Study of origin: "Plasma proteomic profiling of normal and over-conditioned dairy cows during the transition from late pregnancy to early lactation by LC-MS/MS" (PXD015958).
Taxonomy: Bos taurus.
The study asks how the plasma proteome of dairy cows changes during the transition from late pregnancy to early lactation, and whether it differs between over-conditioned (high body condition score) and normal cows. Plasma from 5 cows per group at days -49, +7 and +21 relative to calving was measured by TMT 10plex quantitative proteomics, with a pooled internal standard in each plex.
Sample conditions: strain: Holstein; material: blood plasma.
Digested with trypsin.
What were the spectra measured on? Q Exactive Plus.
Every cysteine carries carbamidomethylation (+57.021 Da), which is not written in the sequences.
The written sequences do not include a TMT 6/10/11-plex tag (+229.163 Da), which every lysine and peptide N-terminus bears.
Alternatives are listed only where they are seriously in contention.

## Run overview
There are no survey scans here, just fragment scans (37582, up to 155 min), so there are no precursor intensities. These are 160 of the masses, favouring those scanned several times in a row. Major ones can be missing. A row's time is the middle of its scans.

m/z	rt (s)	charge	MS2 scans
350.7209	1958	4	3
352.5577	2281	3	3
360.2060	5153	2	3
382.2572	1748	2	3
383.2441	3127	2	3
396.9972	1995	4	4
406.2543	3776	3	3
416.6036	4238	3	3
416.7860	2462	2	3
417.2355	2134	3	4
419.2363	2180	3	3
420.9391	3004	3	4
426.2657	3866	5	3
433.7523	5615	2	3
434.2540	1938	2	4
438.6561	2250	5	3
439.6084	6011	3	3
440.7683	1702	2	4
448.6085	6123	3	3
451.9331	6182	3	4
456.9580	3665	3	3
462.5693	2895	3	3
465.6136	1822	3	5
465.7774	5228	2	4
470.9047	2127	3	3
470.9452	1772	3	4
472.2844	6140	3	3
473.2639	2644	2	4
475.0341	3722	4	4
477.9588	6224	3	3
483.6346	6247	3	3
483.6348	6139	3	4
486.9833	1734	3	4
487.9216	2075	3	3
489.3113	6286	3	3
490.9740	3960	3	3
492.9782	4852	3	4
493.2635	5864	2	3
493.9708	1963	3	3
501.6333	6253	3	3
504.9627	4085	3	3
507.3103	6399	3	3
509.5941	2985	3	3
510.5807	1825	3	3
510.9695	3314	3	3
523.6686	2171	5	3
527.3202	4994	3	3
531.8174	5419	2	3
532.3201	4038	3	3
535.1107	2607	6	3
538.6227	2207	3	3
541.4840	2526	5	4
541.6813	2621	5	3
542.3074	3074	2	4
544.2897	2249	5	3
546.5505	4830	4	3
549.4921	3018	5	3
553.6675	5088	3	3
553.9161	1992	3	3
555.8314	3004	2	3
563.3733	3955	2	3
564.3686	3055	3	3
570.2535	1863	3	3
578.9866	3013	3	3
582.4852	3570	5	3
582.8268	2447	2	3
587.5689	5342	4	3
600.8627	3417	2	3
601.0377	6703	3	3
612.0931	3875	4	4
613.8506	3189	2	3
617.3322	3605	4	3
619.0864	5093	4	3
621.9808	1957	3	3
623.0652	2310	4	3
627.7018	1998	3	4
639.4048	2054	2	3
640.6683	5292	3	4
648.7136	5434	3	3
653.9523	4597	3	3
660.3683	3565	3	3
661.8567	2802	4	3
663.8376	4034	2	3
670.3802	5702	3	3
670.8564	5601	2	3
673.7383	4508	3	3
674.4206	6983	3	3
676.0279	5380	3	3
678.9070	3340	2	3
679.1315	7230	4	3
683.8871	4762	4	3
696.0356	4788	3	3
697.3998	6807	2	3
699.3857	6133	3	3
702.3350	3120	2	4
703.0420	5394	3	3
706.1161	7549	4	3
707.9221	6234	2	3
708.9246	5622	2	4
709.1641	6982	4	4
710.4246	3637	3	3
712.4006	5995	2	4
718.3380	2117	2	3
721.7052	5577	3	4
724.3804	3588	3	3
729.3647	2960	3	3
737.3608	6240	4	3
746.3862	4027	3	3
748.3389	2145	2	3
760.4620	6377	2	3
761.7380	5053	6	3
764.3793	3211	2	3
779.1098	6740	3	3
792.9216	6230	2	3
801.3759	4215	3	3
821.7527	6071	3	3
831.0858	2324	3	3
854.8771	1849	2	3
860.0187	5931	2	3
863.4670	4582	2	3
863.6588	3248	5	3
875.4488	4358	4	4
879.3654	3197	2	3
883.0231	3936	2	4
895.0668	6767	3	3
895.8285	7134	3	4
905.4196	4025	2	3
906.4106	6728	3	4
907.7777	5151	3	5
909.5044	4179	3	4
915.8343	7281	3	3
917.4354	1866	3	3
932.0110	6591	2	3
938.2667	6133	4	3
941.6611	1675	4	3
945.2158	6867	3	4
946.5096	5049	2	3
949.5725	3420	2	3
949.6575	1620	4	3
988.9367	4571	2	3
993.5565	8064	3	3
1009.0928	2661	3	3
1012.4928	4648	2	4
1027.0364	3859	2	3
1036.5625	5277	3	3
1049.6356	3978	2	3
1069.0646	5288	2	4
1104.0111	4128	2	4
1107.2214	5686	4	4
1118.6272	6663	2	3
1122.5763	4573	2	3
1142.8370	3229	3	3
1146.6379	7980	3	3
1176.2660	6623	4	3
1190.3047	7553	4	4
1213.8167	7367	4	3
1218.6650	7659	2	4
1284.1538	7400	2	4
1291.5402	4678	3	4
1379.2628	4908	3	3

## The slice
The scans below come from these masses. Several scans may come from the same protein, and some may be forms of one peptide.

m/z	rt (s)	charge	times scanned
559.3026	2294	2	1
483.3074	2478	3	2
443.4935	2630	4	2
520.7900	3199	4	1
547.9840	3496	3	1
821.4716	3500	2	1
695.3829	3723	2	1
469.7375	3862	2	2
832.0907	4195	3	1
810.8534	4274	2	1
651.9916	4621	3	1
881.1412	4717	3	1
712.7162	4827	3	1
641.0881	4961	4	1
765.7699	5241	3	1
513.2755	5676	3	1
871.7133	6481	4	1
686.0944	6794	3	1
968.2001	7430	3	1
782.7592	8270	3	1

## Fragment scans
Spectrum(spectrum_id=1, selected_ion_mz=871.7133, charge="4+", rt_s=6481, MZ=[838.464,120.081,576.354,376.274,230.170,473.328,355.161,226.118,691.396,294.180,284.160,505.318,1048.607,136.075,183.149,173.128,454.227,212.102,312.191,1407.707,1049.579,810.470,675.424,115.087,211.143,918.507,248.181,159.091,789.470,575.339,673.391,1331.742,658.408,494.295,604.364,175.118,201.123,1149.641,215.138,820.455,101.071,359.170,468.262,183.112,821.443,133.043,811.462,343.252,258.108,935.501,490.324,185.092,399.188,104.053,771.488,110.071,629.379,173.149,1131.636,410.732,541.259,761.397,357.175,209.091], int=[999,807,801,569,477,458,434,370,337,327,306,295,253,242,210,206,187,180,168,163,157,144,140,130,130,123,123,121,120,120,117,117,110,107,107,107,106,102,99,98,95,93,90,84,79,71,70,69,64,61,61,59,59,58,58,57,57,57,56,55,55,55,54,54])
Peaks accounted for:
- 376.274: y1 +K
- 505.318: y2 +E
- 576.354: y3 +A
- 675.424: y4 +V
- 789.470: y5 +N
- 918.507: y6 +E
- 1407.707: y10
- 343.252: b1 +L
- 490.324: b2 +F
- 604.364: b3 +N
- 691.396: b4 +S
- 838.464: b5 +F
- 935.501: b6 +P
- 1048.607: b7 +I
- 1149.641: b8 +T
- 658.408: y4-NH3
- 673.391: b4-H2O
- 820.455: b5-H2O
- 821.443: b5-NH3
- 1131.636: b8-H2O
- 1331.742: b10-H2O
- 810.470: a5
- 173.128: int(TV-CO)
- 183.112: int(TV-H2O)
- 183.149: int(PI-CO)
- 185.092: int(SP)
- 201.123: int(TV)
- 211.143: int(PI)
- 212.102: int(PN)
- 215.138: int(IT)
- 226.118: int(PQ)
- 258.108: int(QE)
- 294.180: int(PIT-H2O)
- 312.191: int(PIT)
- 355.161: int(PQE)
- 357.175: int(QEV)
- 359.170: int(PNF)
- 454.227: int(VPQE)
- 541.259: int(PQEVS)
- 101.071: immonium Q
- 104.053: immonium M
- 120.081: immonium F
- 230.170: tag ion
Best candidate: LFNSFPITVTVPQEVSSPNFMENVAEK with an M+1 precursor
P(correct): 0.90
From: Clusterin (CLU, P17697)

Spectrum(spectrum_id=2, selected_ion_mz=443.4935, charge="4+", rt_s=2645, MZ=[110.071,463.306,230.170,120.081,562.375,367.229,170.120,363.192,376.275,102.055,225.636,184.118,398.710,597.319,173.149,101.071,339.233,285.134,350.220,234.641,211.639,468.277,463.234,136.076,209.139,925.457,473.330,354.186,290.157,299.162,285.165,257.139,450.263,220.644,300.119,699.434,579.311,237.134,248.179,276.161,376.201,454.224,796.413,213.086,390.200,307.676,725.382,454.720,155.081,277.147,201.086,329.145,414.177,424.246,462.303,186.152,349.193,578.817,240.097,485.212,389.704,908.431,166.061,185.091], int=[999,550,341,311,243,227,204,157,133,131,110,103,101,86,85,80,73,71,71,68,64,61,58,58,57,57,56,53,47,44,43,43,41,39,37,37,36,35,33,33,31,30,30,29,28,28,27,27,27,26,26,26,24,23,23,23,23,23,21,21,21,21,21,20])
Peaks accounted for:
- 376.275: y1 +K
- 463.306: y2 +S
- 562.375: y3 +V
- 699.434: y4 +H
- 350.220: y4++
- 367.229: b1 +H
- 184.118: b1++
- 468.277: b2 +T
- 234.641: b2++
- 597.319: b3 +E
- 299.162: b3++
- 725.382: b4 +Q
- 363.192: b4++
- 796.413: b5 +A
- 398.710: b5++
- 925.457: b6 +E
- 463.234: b6++
- 578.817: y8-H2O++
- 450.263: b2-H2O
- 225.636: b2-H2O++
- 579.311: b3-H2O
- 290.157: b3-H2O++
- 354.186: b4-H2O++
- 389.704: b5-H2O++
- 390.200: b5-NH3++
- 908.431: b6-NH3
- 454.224: b6-H2O++
- 454.720: b6-NH3++
- 339.233: a1
- 201.086: int(AE)
- 209.139: int(HV-CO)
- 237.134: int(HV)
- 257.139: int(FH-CO)
- 285.134: int(FH)
- 329.145: int(EQA)
- 414.177: int(EFH)
- 485.212: int(AEFH)
- 101.071: immonium Q
- 102.055: immonium E
- 110.071: immonium H
- 120.081: immonium F
- 230.170: tag ion
Best candidate: HTEQAEFHVSK
P(correct): 0.99
From: Serpin A3-5 (SERPINA3-5, A2I7N1)

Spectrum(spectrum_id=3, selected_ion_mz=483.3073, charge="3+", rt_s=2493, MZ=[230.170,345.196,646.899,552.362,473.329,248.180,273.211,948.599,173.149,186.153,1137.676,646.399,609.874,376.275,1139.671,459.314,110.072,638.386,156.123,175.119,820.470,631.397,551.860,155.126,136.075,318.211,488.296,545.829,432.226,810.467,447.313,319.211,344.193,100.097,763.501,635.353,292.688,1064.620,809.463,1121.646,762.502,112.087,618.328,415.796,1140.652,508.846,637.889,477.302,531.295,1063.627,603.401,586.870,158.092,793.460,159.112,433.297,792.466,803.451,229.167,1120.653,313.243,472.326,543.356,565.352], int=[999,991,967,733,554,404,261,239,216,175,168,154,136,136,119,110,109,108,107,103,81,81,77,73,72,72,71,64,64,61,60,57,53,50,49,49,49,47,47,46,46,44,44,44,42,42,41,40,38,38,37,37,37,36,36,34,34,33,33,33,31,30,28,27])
Peaks accounted for:
- 376.275: y1 +K
- 473.329: y2 +P
- 415.796: y3++ +K
- 459.314: y4++ +S
- 531.295: b3 +ETA
- 618.328: b4 +S
- 488.296: b5++ +K
- 477.302: precursor-H2O+++
- 230.170: tag ion
Best candidate: ETASKPK
P(correct): 0.90
From: ALF transcription elongation factor 2 (AFF2, A0AAA9TJY0)

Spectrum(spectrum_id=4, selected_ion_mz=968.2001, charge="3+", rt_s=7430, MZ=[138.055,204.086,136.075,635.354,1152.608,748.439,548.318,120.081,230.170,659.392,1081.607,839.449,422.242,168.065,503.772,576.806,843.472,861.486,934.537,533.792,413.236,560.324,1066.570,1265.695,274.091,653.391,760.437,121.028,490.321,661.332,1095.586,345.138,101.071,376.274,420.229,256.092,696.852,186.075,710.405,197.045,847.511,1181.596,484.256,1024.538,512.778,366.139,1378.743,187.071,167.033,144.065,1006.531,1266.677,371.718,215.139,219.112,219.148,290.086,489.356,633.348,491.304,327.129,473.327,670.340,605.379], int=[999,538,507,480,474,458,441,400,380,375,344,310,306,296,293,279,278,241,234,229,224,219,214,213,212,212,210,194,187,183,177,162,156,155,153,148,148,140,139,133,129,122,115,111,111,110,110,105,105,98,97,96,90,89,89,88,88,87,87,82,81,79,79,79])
Peaks accounted for:
- 491.304: y2 +KD
- 548.318: y3 +G
- 635.354: y4 +S
- 748.439: y5 +L
- 847.511: y6 +V
- 934.537: y7 +S
- 1081.607: y8 +F
- 560.324: b4
- 659.392: b5 +V
- 760.437: b6 +T
- 861.486: b7 +T
- 1024.538: b8 +Y
- 1095.586: b9 +A
- 1152.608: b10 +G
- 1265.695: b11 +I
- 843.472: b7-H2O
- 1006.531: b8-H2O
- 327.129: int(TDQ-H2O)
- 345.138: int(TDQ)
- 101.071: immonium Q
- 120.081: immonium F
- 136.075: immonium Y
- 230.170: tag ion
Best candidate: STAAVTTYAGIITDQVFSVLSGKD
P(correct): 0.99
From: Apolipoprotein C-II (APOC2, P19034)

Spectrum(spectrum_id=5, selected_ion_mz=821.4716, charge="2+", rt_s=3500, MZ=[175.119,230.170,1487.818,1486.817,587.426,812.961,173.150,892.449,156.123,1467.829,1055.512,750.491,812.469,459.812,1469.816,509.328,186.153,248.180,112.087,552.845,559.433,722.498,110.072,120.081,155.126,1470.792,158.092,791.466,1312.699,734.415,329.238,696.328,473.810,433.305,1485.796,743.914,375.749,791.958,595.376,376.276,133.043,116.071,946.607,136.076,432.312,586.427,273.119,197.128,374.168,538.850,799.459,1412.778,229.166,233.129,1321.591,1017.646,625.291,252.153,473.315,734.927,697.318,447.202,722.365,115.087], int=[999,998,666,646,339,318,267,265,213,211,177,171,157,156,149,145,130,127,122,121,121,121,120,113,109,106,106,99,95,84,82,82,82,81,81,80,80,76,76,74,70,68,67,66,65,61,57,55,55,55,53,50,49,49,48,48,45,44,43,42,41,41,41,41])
Peaks accounted for:
- 175.119: y1 +R
- 625.291: y5
- 696.328: y6 +A
- 892.449: y8 +PV
- 1055.512: y9 +Y
- 587.426: b1 +K
- 750.491: b2 +Y
- 946.607: b4 +PV
- 1017.646: b5 +A
- 509.328: b5++
- 552.845: b6++ +S
- 1467.829: b9 +FTD
- 734.415: b9++
- 158.092: y1-NH3
- 273.119: y2-NH3
- 374.168: y3-NH3
- 559.433: a1
- 722.498: a2
- 812.469: precursor-H2O++
- 812.961: precursor-NH3++
- 197.128: int(PV)
- 112.087: immonium R-NH3
- 120.081: immonium F
- 136.076: immonium Y
- 230.170: tag ion
Best candidate: KYPVASFTDR
P(correct): 0.99
From: Factor XIIa inhibitor (P50448)

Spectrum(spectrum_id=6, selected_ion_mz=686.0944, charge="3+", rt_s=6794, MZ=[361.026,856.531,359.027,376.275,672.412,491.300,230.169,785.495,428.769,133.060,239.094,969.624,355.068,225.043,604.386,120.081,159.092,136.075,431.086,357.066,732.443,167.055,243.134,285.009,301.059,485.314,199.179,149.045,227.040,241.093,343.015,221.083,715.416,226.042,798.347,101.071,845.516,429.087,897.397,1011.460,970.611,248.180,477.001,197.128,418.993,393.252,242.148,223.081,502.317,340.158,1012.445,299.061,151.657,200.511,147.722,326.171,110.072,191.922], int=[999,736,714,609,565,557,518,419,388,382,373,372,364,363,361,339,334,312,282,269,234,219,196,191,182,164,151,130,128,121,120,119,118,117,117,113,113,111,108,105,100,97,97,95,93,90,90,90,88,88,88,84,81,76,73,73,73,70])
Peaks accounted for:
- 376.275: y1 +K
- 491.300: y2 +D
- 604.386: y3 +I
- 732.443: y4 +Q
- 845.516: y5 +L
- 672.412: b4
- 785.495: b5 +I
- 856.531: b6 +A
- 969.624: b7 +L
- 715.416: y4-NH3
- 101.071: immonium Q
- 230.169: tag ion
Best candidate: LSLEIALLELQIDK
P(correct): 0.99
From: C4b-binding protein alpha-like (LOC510860, Q1RMN9)

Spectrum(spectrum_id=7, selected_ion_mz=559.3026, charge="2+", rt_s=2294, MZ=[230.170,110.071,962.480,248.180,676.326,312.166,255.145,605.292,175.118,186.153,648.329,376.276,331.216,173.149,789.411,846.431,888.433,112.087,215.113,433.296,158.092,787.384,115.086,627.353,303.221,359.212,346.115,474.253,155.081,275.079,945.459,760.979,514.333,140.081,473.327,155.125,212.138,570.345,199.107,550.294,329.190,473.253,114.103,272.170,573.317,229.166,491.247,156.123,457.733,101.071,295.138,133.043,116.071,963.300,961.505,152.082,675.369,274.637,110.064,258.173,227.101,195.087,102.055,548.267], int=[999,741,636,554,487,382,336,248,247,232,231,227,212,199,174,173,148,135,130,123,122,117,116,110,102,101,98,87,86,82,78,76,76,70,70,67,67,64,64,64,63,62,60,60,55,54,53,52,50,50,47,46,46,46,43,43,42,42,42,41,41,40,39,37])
Peaks accounted for:
- 175.118: y1 +R
- 272.170: y2 +P
- 329.190: y3 +G
- 627.353: y7
- 787.384: y8 +C
- 331.216: b1 +T
- 491.247: b2 +C
- 548.267: b3 +G
- 605.292: b4 +G
- 676.326: b5 +A
- 789.411: b6 +I
- 846.431: b7 +G
- 158.092: y1-NH3
- 255.145: y2-NH3
- 312.166: y3-NH3
- 303.221: a1
- 648.329: a5
- 550.294: precursor-H2O++
- 275.079: int(CGG)
- 346.115: int(CGGA)
- 112.087: immonium R-NH3
- 133.043: immonium C(cam)
- 230.170: tag ion
Best candidate: TCGGAIGPR
P(correct): 0.99
From: Spleen trypsin inhibitor I (P04815)

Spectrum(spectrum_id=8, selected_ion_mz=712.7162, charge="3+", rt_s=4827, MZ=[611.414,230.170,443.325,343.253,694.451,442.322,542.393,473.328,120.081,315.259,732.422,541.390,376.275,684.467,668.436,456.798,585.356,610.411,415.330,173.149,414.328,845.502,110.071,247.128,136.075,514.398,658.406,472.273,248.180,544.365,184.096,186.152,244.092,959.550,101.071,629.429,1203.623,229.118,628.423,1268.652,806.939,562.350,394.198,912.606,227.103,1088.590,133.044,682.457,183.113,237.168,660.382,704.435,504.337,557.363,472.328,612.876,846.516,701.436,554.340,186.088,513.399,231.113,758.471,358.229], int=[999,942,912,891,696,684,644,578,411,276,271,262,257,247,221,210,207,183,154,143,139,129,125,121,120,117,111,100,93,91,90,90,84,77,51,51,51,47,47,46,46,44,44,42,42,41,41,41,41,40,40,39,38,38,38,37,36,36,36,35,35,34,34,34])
Peaks accounted for:
- 376.275: y1 +K
- 473.328: y2 +P
- 237.168: y2++
- 544.365: y3 +A
- 658.406: y4 +N
- 358.229: b1 +Q
- 472.273: b2 +N
- 585.356: b3 +L
- 732.422: b4 +F
- 845.502: b5 +L
- 959.550: b6 +N
- 1088.590: b7 +E
- 1203.623: b8 +D
- 557.363: a3
- 101.071: immonium Q
- 120.081: immonium F
- 230.170: tag ion
Best candidate: QNLFLNEDQFNAPK
P(correct): 0.90
From: Pantetheinase (VNN1, Q58CQ9)

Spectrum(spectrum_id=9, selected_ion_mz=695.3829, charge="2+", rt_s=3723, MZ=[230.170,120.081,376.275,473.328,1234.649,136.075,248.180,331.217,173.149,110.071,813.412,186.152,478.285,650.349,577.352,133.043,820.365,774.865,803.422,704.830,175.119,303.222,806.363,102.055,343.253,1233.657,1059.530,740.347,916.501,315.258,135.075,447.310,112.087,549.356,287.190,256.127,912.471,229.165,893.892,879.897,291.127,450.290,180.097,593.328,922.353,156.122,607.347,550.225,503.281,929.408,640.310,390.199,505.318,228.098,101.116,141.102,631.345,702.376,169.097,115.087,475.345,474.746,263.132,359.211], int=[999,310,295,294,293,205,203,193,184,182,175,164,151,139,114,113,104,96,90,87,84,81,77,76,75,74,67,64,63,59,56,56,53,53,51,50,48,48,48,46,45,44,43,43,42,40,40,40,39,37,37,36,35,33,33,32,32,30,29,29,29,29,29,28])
Peaks accounted for:
- 376.275: y1 +K
- 593.328: y3 +GC
- 650.349: y4 +G
- 813.412: y5 +Y
- 912.471: y6 +V
- 331.217: b1 +T
- 478.285: b2 +F
- 577.352: b3 +V
- 303.222: a1
- 450.290: a2
- 549.356: a3
- 120.081: immonium F
- 133.043: immonium C(cam)
- 136.075: immonium Y
- 230.170: tag ion
Best candidate: TFVYGGCK
P(correct): 0.99
From: Spleen trypsin inhibitor I (P04815)

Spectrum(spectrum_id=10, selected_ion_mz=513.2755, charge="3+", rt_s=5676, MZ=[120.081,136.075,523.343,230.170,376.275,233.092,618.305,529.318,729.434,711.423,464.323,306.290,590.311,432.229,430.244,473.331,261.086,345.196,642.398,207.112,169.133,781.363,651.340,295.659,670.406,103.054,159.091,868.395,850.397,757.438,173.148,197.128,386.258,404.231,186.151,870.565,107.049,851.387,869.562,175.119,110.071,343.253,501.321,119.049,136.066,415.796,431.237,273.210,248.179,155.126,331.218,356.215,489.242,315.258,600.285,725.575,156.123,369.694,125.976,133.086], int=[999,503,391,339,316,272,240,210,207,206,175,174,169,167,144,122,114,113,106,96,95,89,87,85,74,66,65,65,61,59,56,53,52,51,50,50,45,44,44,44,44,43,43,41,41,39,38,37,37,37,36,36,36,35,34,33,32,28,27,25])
Peaks accounted for:
- 376.275: y1 +K
- 523.343: y2 +F
- 670.406: y3 +F
- 757.438: y4 +S
- 345.196: b1 +D
- 432.229: b2 +S
- 618.305: b3 +W
- 781.363: b4 +Y
- 868.395: b5 +S
- 600.285: b3-H2O
- 850.397: b5-H2O
- 404.231: a2
- 590.311: a3
- 120.081: immonium F
- 136.075: immonium Y
- 159.091: immonium W
- 230.170: tag ion
Best candidate: DSWYSFFK
P(correct): 0.99
From: Serum amyloid A-4 protein (SAA4, Q32L76)

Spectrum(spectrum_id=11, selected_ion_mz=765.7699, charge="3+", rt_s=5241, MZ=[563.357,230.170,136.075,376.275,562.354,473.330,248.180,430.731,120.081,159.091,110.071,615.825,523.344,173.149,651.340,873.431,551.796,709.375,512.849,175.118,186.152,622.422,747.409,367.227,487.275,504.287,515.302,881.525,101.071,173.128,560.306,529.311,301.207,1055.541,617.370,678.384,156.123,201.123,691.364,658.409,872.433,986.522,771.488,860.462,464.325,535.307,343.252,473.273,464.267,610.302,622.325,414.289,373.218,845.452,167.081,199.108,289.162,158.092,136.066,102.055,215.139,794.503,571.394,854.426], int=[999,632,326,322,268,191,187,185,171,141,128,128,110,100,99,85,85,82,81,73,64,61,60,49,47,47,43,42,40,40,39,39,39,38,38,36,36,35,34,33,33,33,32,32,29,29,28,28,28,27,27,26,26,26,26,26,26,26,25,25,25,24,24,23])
Peaks accounted for:
- 376.275: y1 +K
- 523.344: y2 +F
- 794.503: y5 +TAV
- 881.525: y6 +S
- 367.227: b1 +H
- 504.287: b2 +H
- 617.370: b3 +L
- 373.218: b4++ +Q
- 860.462: b5 +D
- 430.731: b5++
- 487.275: b6++ +L
- 551.796: b7++ +E
- 615.825: b8++ +Q
- 651.340: b9++ +A
- 101.071: immonium Q
- 102.055: immonium E
- 110.071: immonium H
- 120.081: immonium F
- 230.170: tag ion
Best candidate: HHLQDLEQALSTAVFK
P(correct): 0.99
From: Factor XIIa inhibitor (P50448)

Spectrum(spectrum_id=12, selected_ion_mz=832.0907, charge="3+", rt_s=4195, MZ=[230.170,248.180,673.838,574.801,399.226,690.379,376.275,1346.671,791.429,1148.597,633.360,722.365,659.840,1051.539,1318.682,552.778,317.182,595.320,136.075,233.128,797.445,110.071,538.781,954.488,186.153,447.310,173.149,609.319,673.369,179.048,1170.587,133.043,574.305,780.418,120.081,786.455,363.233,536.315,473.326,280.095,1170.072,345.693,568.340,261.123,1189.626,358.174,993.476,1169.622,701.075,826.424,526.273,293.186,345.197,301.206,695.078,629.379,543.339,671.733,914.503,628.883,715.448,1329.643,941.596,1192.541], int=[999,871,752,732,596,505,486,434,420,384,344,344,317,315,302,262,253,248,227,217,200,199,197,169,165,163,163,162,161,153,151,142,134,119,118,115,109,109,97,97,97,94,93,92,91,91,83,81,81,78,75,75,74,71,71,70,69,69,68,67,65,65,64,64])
Peaks accounted for:
- 376.275: y1 +K
- 633.360: y3 +PC
- 317.182: y3++
- 690.379: y4 +G
- 345.693: y4++
- 791.429: y5 +T
- 954.488: y6 +Y
- 1051.539: y7 +P
- 526.273: y7++
- 1148.597: y8 +P
- 574.801: y8++
- 301.206: b1 +A
- 293.186: b3++ +QR
- 797.445: b5 +PD
- 399.226: b5++
- 552.778: b7++ +FC
- 609.319: b8++ +L
- 1346.671: b9 +E
- 673.838: b9++
- 722.365: b10++ +P
- 568.340: b3-NH3
- 780.418: b5-NH3
- 1329.643: b9-NH3
- 1318.682: a9
- 826.424: precursor-NH3+++
- 233.128: int(PY-CO)
- 261.123: int(PY)
- 358.174: int(PPY)
- 120.081: immonium F
- 133.043: immonium C(cam)
- 136.075: immonium Y
- 230.170: tag ion
Best candidate: AQRPDFCLEPPYTGPCK
P(correct): 0.99
From: Spleen trypsin inhibitor I (P04815)

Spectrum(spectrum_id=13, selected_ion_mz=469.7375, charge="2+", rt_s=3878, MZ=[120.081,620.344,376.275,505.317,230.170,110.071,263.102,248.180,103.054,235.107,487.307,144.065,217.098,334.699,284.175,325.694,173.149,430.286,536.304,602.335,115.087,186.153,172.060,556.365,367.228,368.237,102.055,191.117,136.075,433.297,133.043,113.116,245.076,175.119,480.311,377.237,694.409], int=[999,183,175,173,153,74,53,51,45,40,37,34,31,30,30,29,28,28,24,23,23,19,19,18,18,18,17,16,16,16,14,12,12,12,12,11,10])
Peaks accounted for: nothing assigned
Best candidate: no reliable match

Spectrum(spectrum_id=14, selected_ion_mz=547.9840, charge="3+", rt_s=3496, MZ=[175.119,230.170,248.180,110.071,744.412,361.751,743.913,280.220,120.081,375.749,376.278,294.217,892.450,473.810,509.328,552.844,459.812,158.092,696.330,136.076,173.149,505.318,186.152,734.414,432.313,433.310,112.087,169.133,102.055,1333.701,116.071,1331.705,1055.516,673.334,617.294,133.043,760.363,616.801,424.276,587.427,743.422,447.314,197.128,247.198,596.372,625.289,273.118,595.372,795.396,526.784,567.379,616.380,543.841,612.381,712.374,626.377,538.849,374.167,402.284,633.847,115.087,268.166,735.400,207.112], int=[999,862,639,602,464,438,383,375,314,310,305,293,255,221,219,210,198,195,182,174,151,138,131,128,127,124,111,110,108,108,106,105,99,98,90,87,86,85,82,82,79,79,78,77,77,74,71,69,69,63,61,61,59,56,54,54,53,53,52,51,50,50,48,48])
Same neutral mass as scan 5, in a different charge state and at about the same time. Shared peaks include scan 5's b5++, b6++, b9++, y1, y5, y6, y8 and y9.
Peaks accounted for:
- 175.119: y1 +R
- 625.289: y5
- 696.330: y6 +A
- 795.396: y7 +V
- 892.450: y8 +P
- 1055.516: y9 +Y
- 587.427: b1 +K
- 294.217: b1++
- 375.749: b2++ +Y
- 424.276: b3++ +P
- 473.810: b4++ +V
- 509.328: b5++ +A
- 552.844: b6++ +S
- 626.377: b7++ +F
- 734.414: b9++ +TD
- 158.092: y1-NH3
- 273.118: y2-NH3
- 374.167: y3-NH3
- 543.841: b6-H2O++
- 268.166: int(PVA)
- 112.087: immonium R-NH3
- 120.081: immonium F
- 136.076: immonium Y
- 230.170: tag ion
Best candidate: KYPVASFTDR
P(correct): 0.99
From: Factor XIIa inhibitor (P50448)

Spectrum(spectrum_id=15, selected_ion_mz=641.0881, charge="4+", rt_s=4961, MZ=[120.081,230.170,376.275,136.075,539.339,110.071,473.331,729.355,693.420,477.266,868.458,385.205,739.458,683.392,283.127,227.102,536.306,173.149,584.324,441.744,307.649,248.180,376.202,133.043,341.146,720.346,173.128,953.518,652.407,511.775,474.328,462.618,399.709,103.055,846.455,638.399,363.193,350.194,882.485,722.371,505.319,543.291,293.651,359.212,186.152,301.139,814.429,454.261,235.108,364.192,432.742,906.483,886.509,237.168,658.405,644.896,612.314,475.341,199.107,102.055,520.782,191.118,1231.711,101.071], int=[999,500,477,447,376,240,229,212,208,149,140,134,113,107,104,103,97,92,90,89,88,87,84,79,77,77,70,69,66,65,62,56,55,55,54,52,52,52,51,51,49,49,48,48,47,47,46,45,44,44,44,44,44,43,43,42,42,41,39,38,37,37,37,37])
Peaks accounted for:
- 376.275: y1 +K
- 539.339: y2 +Y
- 739.458: y4 +SL
- 385.205: b5++
- 882.485: b6 +L
- 441.744: b6++
- 953.518: b7 +A
- 477.266: b7++
- 520.782: b8++ +S
- 729.355: b12++
- 376.202: b5-H2O++
- 432.742: b6-H2O++
- 511.775: b8-H2O++
- 612.314: b10-H2O++
- 720.346: b12-H2O++
- 235.108: int(FS)
- 110.071: immonium H
- 120.081: immonium F
- 136.075: immonium Y
- 230.170: tag ion
Best candidate: VDSHTLASSNTDFAFSLYK
P(correct): 0.99
From: Serpin A3-5 (SERPINA3-5, A2I7N1)

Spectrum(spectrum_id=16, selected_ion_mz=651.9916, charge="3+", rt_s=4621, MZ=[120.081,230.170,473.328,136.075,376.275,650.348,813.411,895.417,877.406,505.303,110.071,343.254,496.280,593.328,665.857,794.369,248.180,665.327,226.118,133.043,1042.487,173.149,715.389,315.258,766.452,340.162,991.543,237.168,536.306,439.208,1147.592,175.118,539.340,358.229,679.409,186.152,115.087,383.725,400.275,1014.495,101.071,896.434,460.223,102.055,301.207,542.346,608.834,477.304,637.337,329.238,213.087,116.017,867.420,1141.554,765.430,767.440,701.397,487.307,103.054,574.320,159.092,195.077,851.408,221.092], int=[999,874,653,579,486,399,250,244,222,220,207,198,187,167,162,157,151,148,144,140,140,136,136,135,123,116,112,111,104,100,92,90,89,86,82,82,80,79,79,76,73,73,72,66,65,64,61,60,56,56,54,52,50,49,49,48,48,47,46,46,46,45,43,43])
Against scan 9, the neutral mass is about 564.20 Da heavier. Shared peaks include scan 9's y1, y3, y4 and y5. Shifted by that mass: scan 9's b1 to 895.417 (b6 here), b2 to 1042.487 (b7 here), b3 to 1141.554 (b8 here).
Peaks accounted for:
- 376.275: y1 +K
- 536.306: y2 +C
- 593.328: y3 +G
- 650.348: y4 +G
- 813.411: y5 +Y
- 301.207: b1 +A
- 358.229: b2 +G
- 665.327: b4 +FC
- 794.369: b5 +E
- 895.417: b6 +T
- 1042.487: b7 +F
- 1141.554: b8 +V
- 877.406: b6-H2O
- 477.304: a3
- 637.337: a4
- 867.420: a6
- 1014.495: a7
- 221.092: int(YG)
- 102.055: immonium E
- 120.081: immonium F
- 133.043: immonium C(cam)
- 136.075: immonium Y
- 230.170: tag ion
Best candidate: AGFCETFVYGGCK
P(correct): 0.99
From: Spleen trypsin inhibitor I (P04815)

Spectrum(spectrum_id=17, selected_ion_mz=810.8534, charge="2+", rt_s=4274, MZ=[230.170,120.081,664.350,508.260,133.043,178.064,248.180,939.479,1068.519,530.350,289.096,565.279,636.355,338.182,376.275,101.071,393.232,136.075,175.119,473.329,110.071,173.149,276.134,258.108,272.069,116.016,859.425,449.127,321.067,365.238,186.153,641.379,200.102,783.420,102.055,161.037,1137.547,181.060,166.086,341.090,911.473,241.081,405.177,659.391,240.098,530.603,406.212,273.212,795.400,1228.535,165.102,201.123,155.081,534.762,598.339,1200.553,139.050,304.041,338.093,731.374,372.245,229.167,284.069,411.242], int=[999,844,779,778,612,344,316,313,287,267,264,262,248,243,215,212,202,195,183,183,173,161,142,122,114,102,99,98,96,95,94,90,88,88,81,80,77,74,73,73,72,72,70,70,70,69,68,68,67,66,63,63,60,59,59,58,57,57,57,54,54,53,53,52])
Peaks accounted for: nothing assigned
Best candidate: not identified

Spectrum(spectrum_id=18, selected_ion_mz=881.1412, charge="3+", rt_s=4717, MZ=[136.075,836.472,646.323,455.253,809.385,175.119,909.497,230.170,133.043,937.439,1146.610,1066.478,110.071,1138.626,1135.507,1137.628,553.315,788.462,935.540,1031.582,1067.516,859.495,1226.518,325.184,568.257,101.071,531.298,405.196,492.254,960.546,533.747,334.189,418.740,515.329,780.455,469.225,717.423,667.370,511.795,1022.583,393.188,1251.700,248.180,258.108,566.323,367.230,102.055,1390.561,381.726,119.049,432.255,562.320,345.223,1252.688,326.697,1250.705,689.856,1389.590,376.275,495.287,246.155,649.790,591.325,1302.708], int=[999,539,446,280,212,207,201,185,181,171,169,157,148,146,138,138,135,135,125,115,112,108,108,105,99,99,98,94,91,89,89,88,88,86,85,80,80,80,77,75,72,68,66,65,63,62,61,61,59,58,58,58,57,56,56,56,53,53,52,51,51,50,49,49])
Peaks accounted for:
- 175.119: y1 +R
- 246.155: y2 +A
- 345.223: y3 +V
- 432.255: y4 +S
- 717.423: y7 +SVV
- 788.462: y8 +A
- 859.495: y9 +A
- 960.546: y10 +T
- 1031.582: y11 +A
- 1146.610: y12 +D
- 1302.708: y14 +GV
- 367.230: b1 +H
- 495.287: b2 +Q
- 566.323: b3 +A
- 667.370: b4 +T
- 334.189: b4++
- 780.455: b5 +L
- 909.497: b6 +E
- 455.253: b6++
- 1022.583: b7 +L
- 511.795: b7++
- 562.320: b8++ +T
- 325.184: b4-H2O++
- 381.726: b5-H2O++
- 553.315: b8-H2O++
- 689.856: b11-H2O++
- 101.071: immonium Q
- 102.055: immonium E
- 110.071: immonium H
- 230.170: tag ion
Best candidate: HQATLELTESGVDATAASVVSVAR
P(correct): 0.99
From: Factor XIIa inhibitor (P50448)
Further peaks fit a co-eluting peptide: SVDDYQECYLAMVPSHAVVAR/3 at m/z 880.43, with y5 515.329, b3 531.298, b4 646.323, b5 809.385, y8 836.472, y9 935.540, b6 937.439, b8 1226.518, y12 1250.705, b9 1389.590

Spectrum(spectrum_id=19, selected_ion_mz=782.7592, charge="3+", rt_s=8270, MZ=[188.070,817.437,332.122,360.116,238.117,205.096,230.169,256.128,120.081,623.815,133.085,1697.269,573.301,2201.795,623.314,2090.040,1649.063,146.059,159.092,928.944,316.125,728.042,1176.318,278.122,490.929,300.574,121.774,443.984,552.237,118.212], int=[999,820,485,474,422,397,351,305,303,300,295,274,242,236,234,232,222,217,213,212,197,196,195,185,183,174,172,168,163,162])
Peaks accounted for:
- 817.437: y6
- 230.169: tag ion
Best candidate: NTKHEISEMNRMIQR with an M+1 precursor
P(correct): 0.60
Not ruled out: other [0.40]
From: Keratin, type II cytoskeletal 5 (KRT5, Q5XQN5) (or a close relative), if the peptide is right

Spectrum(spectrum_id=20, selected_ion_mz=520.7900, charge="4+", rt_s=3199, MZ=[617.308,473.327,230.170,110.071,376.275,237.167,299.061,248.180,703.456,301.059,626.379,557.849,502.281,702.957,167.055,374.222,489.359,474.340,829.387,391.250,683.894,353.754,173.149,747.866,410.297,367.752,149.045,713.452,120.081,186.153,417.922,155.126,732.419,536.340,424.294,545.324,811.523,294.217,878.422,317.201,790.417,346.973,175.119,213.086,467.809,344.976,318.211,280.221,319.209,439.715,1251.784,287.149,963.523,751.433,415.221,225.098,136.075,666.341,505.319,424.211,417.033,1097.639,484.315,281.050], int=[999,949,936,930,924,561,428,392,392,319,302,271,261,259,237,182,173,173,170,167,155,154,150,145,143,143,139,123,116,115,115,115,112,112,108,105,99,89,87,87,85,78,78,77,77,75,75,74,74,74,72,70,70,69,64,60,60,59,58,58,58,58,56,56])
Peaks accounted for:
- 376.275: y1 +K
- 473.327: y2 +P
- 237.167: y2++
- 811.523: y6
- 484.315: y7++ +R
- 557.849: y8++ +F
- 626.379: y9++ +H
- 417.922: y9+++
- 683.894: y10++ +D
- 732.419: y11++ +P
- 317.201: b1 +S
- 374.222: b2 +G
- 502.281: b3 +Q
- 617.308: b4 +D
- 829.387: b6 +PD
- 747.866: b12++
- 213.086: int(DP)
- 110.071: immonium H
- 120.081: immonium F
- 230.170: tag ion
Best candidate: SGQDPDHFRPAGLPK
P(correct): 0.99
From: Serum amyloid A-4 protein (SAA4, Q32L76)

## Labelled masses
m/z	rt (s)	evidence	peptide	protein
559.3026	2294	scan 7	TCGGAIGPR	Spleen trypsin inhibitor I (P04815)
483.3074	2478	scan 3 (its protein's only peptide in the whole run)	ETASKPK	AFF2 (rests on one peptide)
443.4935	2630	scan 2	HTEQAEFHVSK	SERPINA3-5
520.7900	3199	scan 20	SGQDPDHFRPAGLPK	SAA4
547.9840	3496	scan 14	KYPVASFTDR	Factor XIIa inhibitor (P50448)
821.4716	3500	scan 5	KYPVASFTDR	Factor XIIa inhibitor (P50448)
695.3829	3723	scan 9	TFVYGGCK	Spleen trypsin inhibitor I (P04815)
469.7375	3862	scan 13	unknown	-
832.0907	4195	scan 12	AQRPDFCLEPPYTGPCK	Spleen trypsin inhibitor I (P04815)
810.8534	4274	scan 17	unknown	-
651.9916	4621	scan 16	AGFCETFVYGGCK	Spleen trypsin inhibitor I (P04815)
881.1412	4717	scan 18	HQATLELTESGVDATAASVVSVAR	Factor XIIa inhibitor (P50448)
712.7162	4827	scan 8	QNLFLNEDQFNAPK	VNN1
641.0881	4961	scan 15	VDSHTLASSNTDFAFSLYK	SERPINA3-5
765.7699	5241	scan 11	HHLQDLEQALSTAVFK	Factor XIIa inhibitor (P50448)
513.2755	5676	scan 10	DSWYSFFK	SAA4
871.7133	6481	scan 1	LFNSFPITVTVPQEVSSPNFMENVAEK with an M+1 precursor	CLU
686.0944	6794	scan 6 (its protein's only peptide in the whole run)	LSLEIALLELQIDK	C4b-binding protein alpha-like (Q1RMN9) (rests on one peptide)
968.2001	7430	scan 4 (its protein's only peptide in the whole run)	STAAVTTYAGIITDQVFSVLSGKD	APOC2 (rests on one peptide)
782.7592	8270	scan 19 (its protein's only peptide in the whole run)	NTKHEISEMNRMIQR with an M+1 precursor (uncertain)	KRT5 (or a close relative), if the peptide is right (rests on one peptide)

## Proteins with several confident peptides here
- Scans 2 and 15: 2 peptides of Serpin A3-5 (SERPINA3-5, A2I7N1). These scans cover residues 38-56 and 219-229 of its 411 residues.
- Scans 5, 11, 14 and 18: 3 peptides of Factor XIIa inhibitor (P50448). These scans cover residues 303-312, 339-354 and 411-434 of its 468 residues.
- Scans 7, 9, 12 and 16: 4 peptides of Spleen trypsin inhibitor I (P04815). These scans cover residues 34-50, 62-74 and 89-97 of its 100 residues.
- Scans 10 and 20: 2 peptides of Serum amyloid A-4 protein (SAA4, Q32L76). These scans cover residues 19-26 and 113-127 of its 129 residues.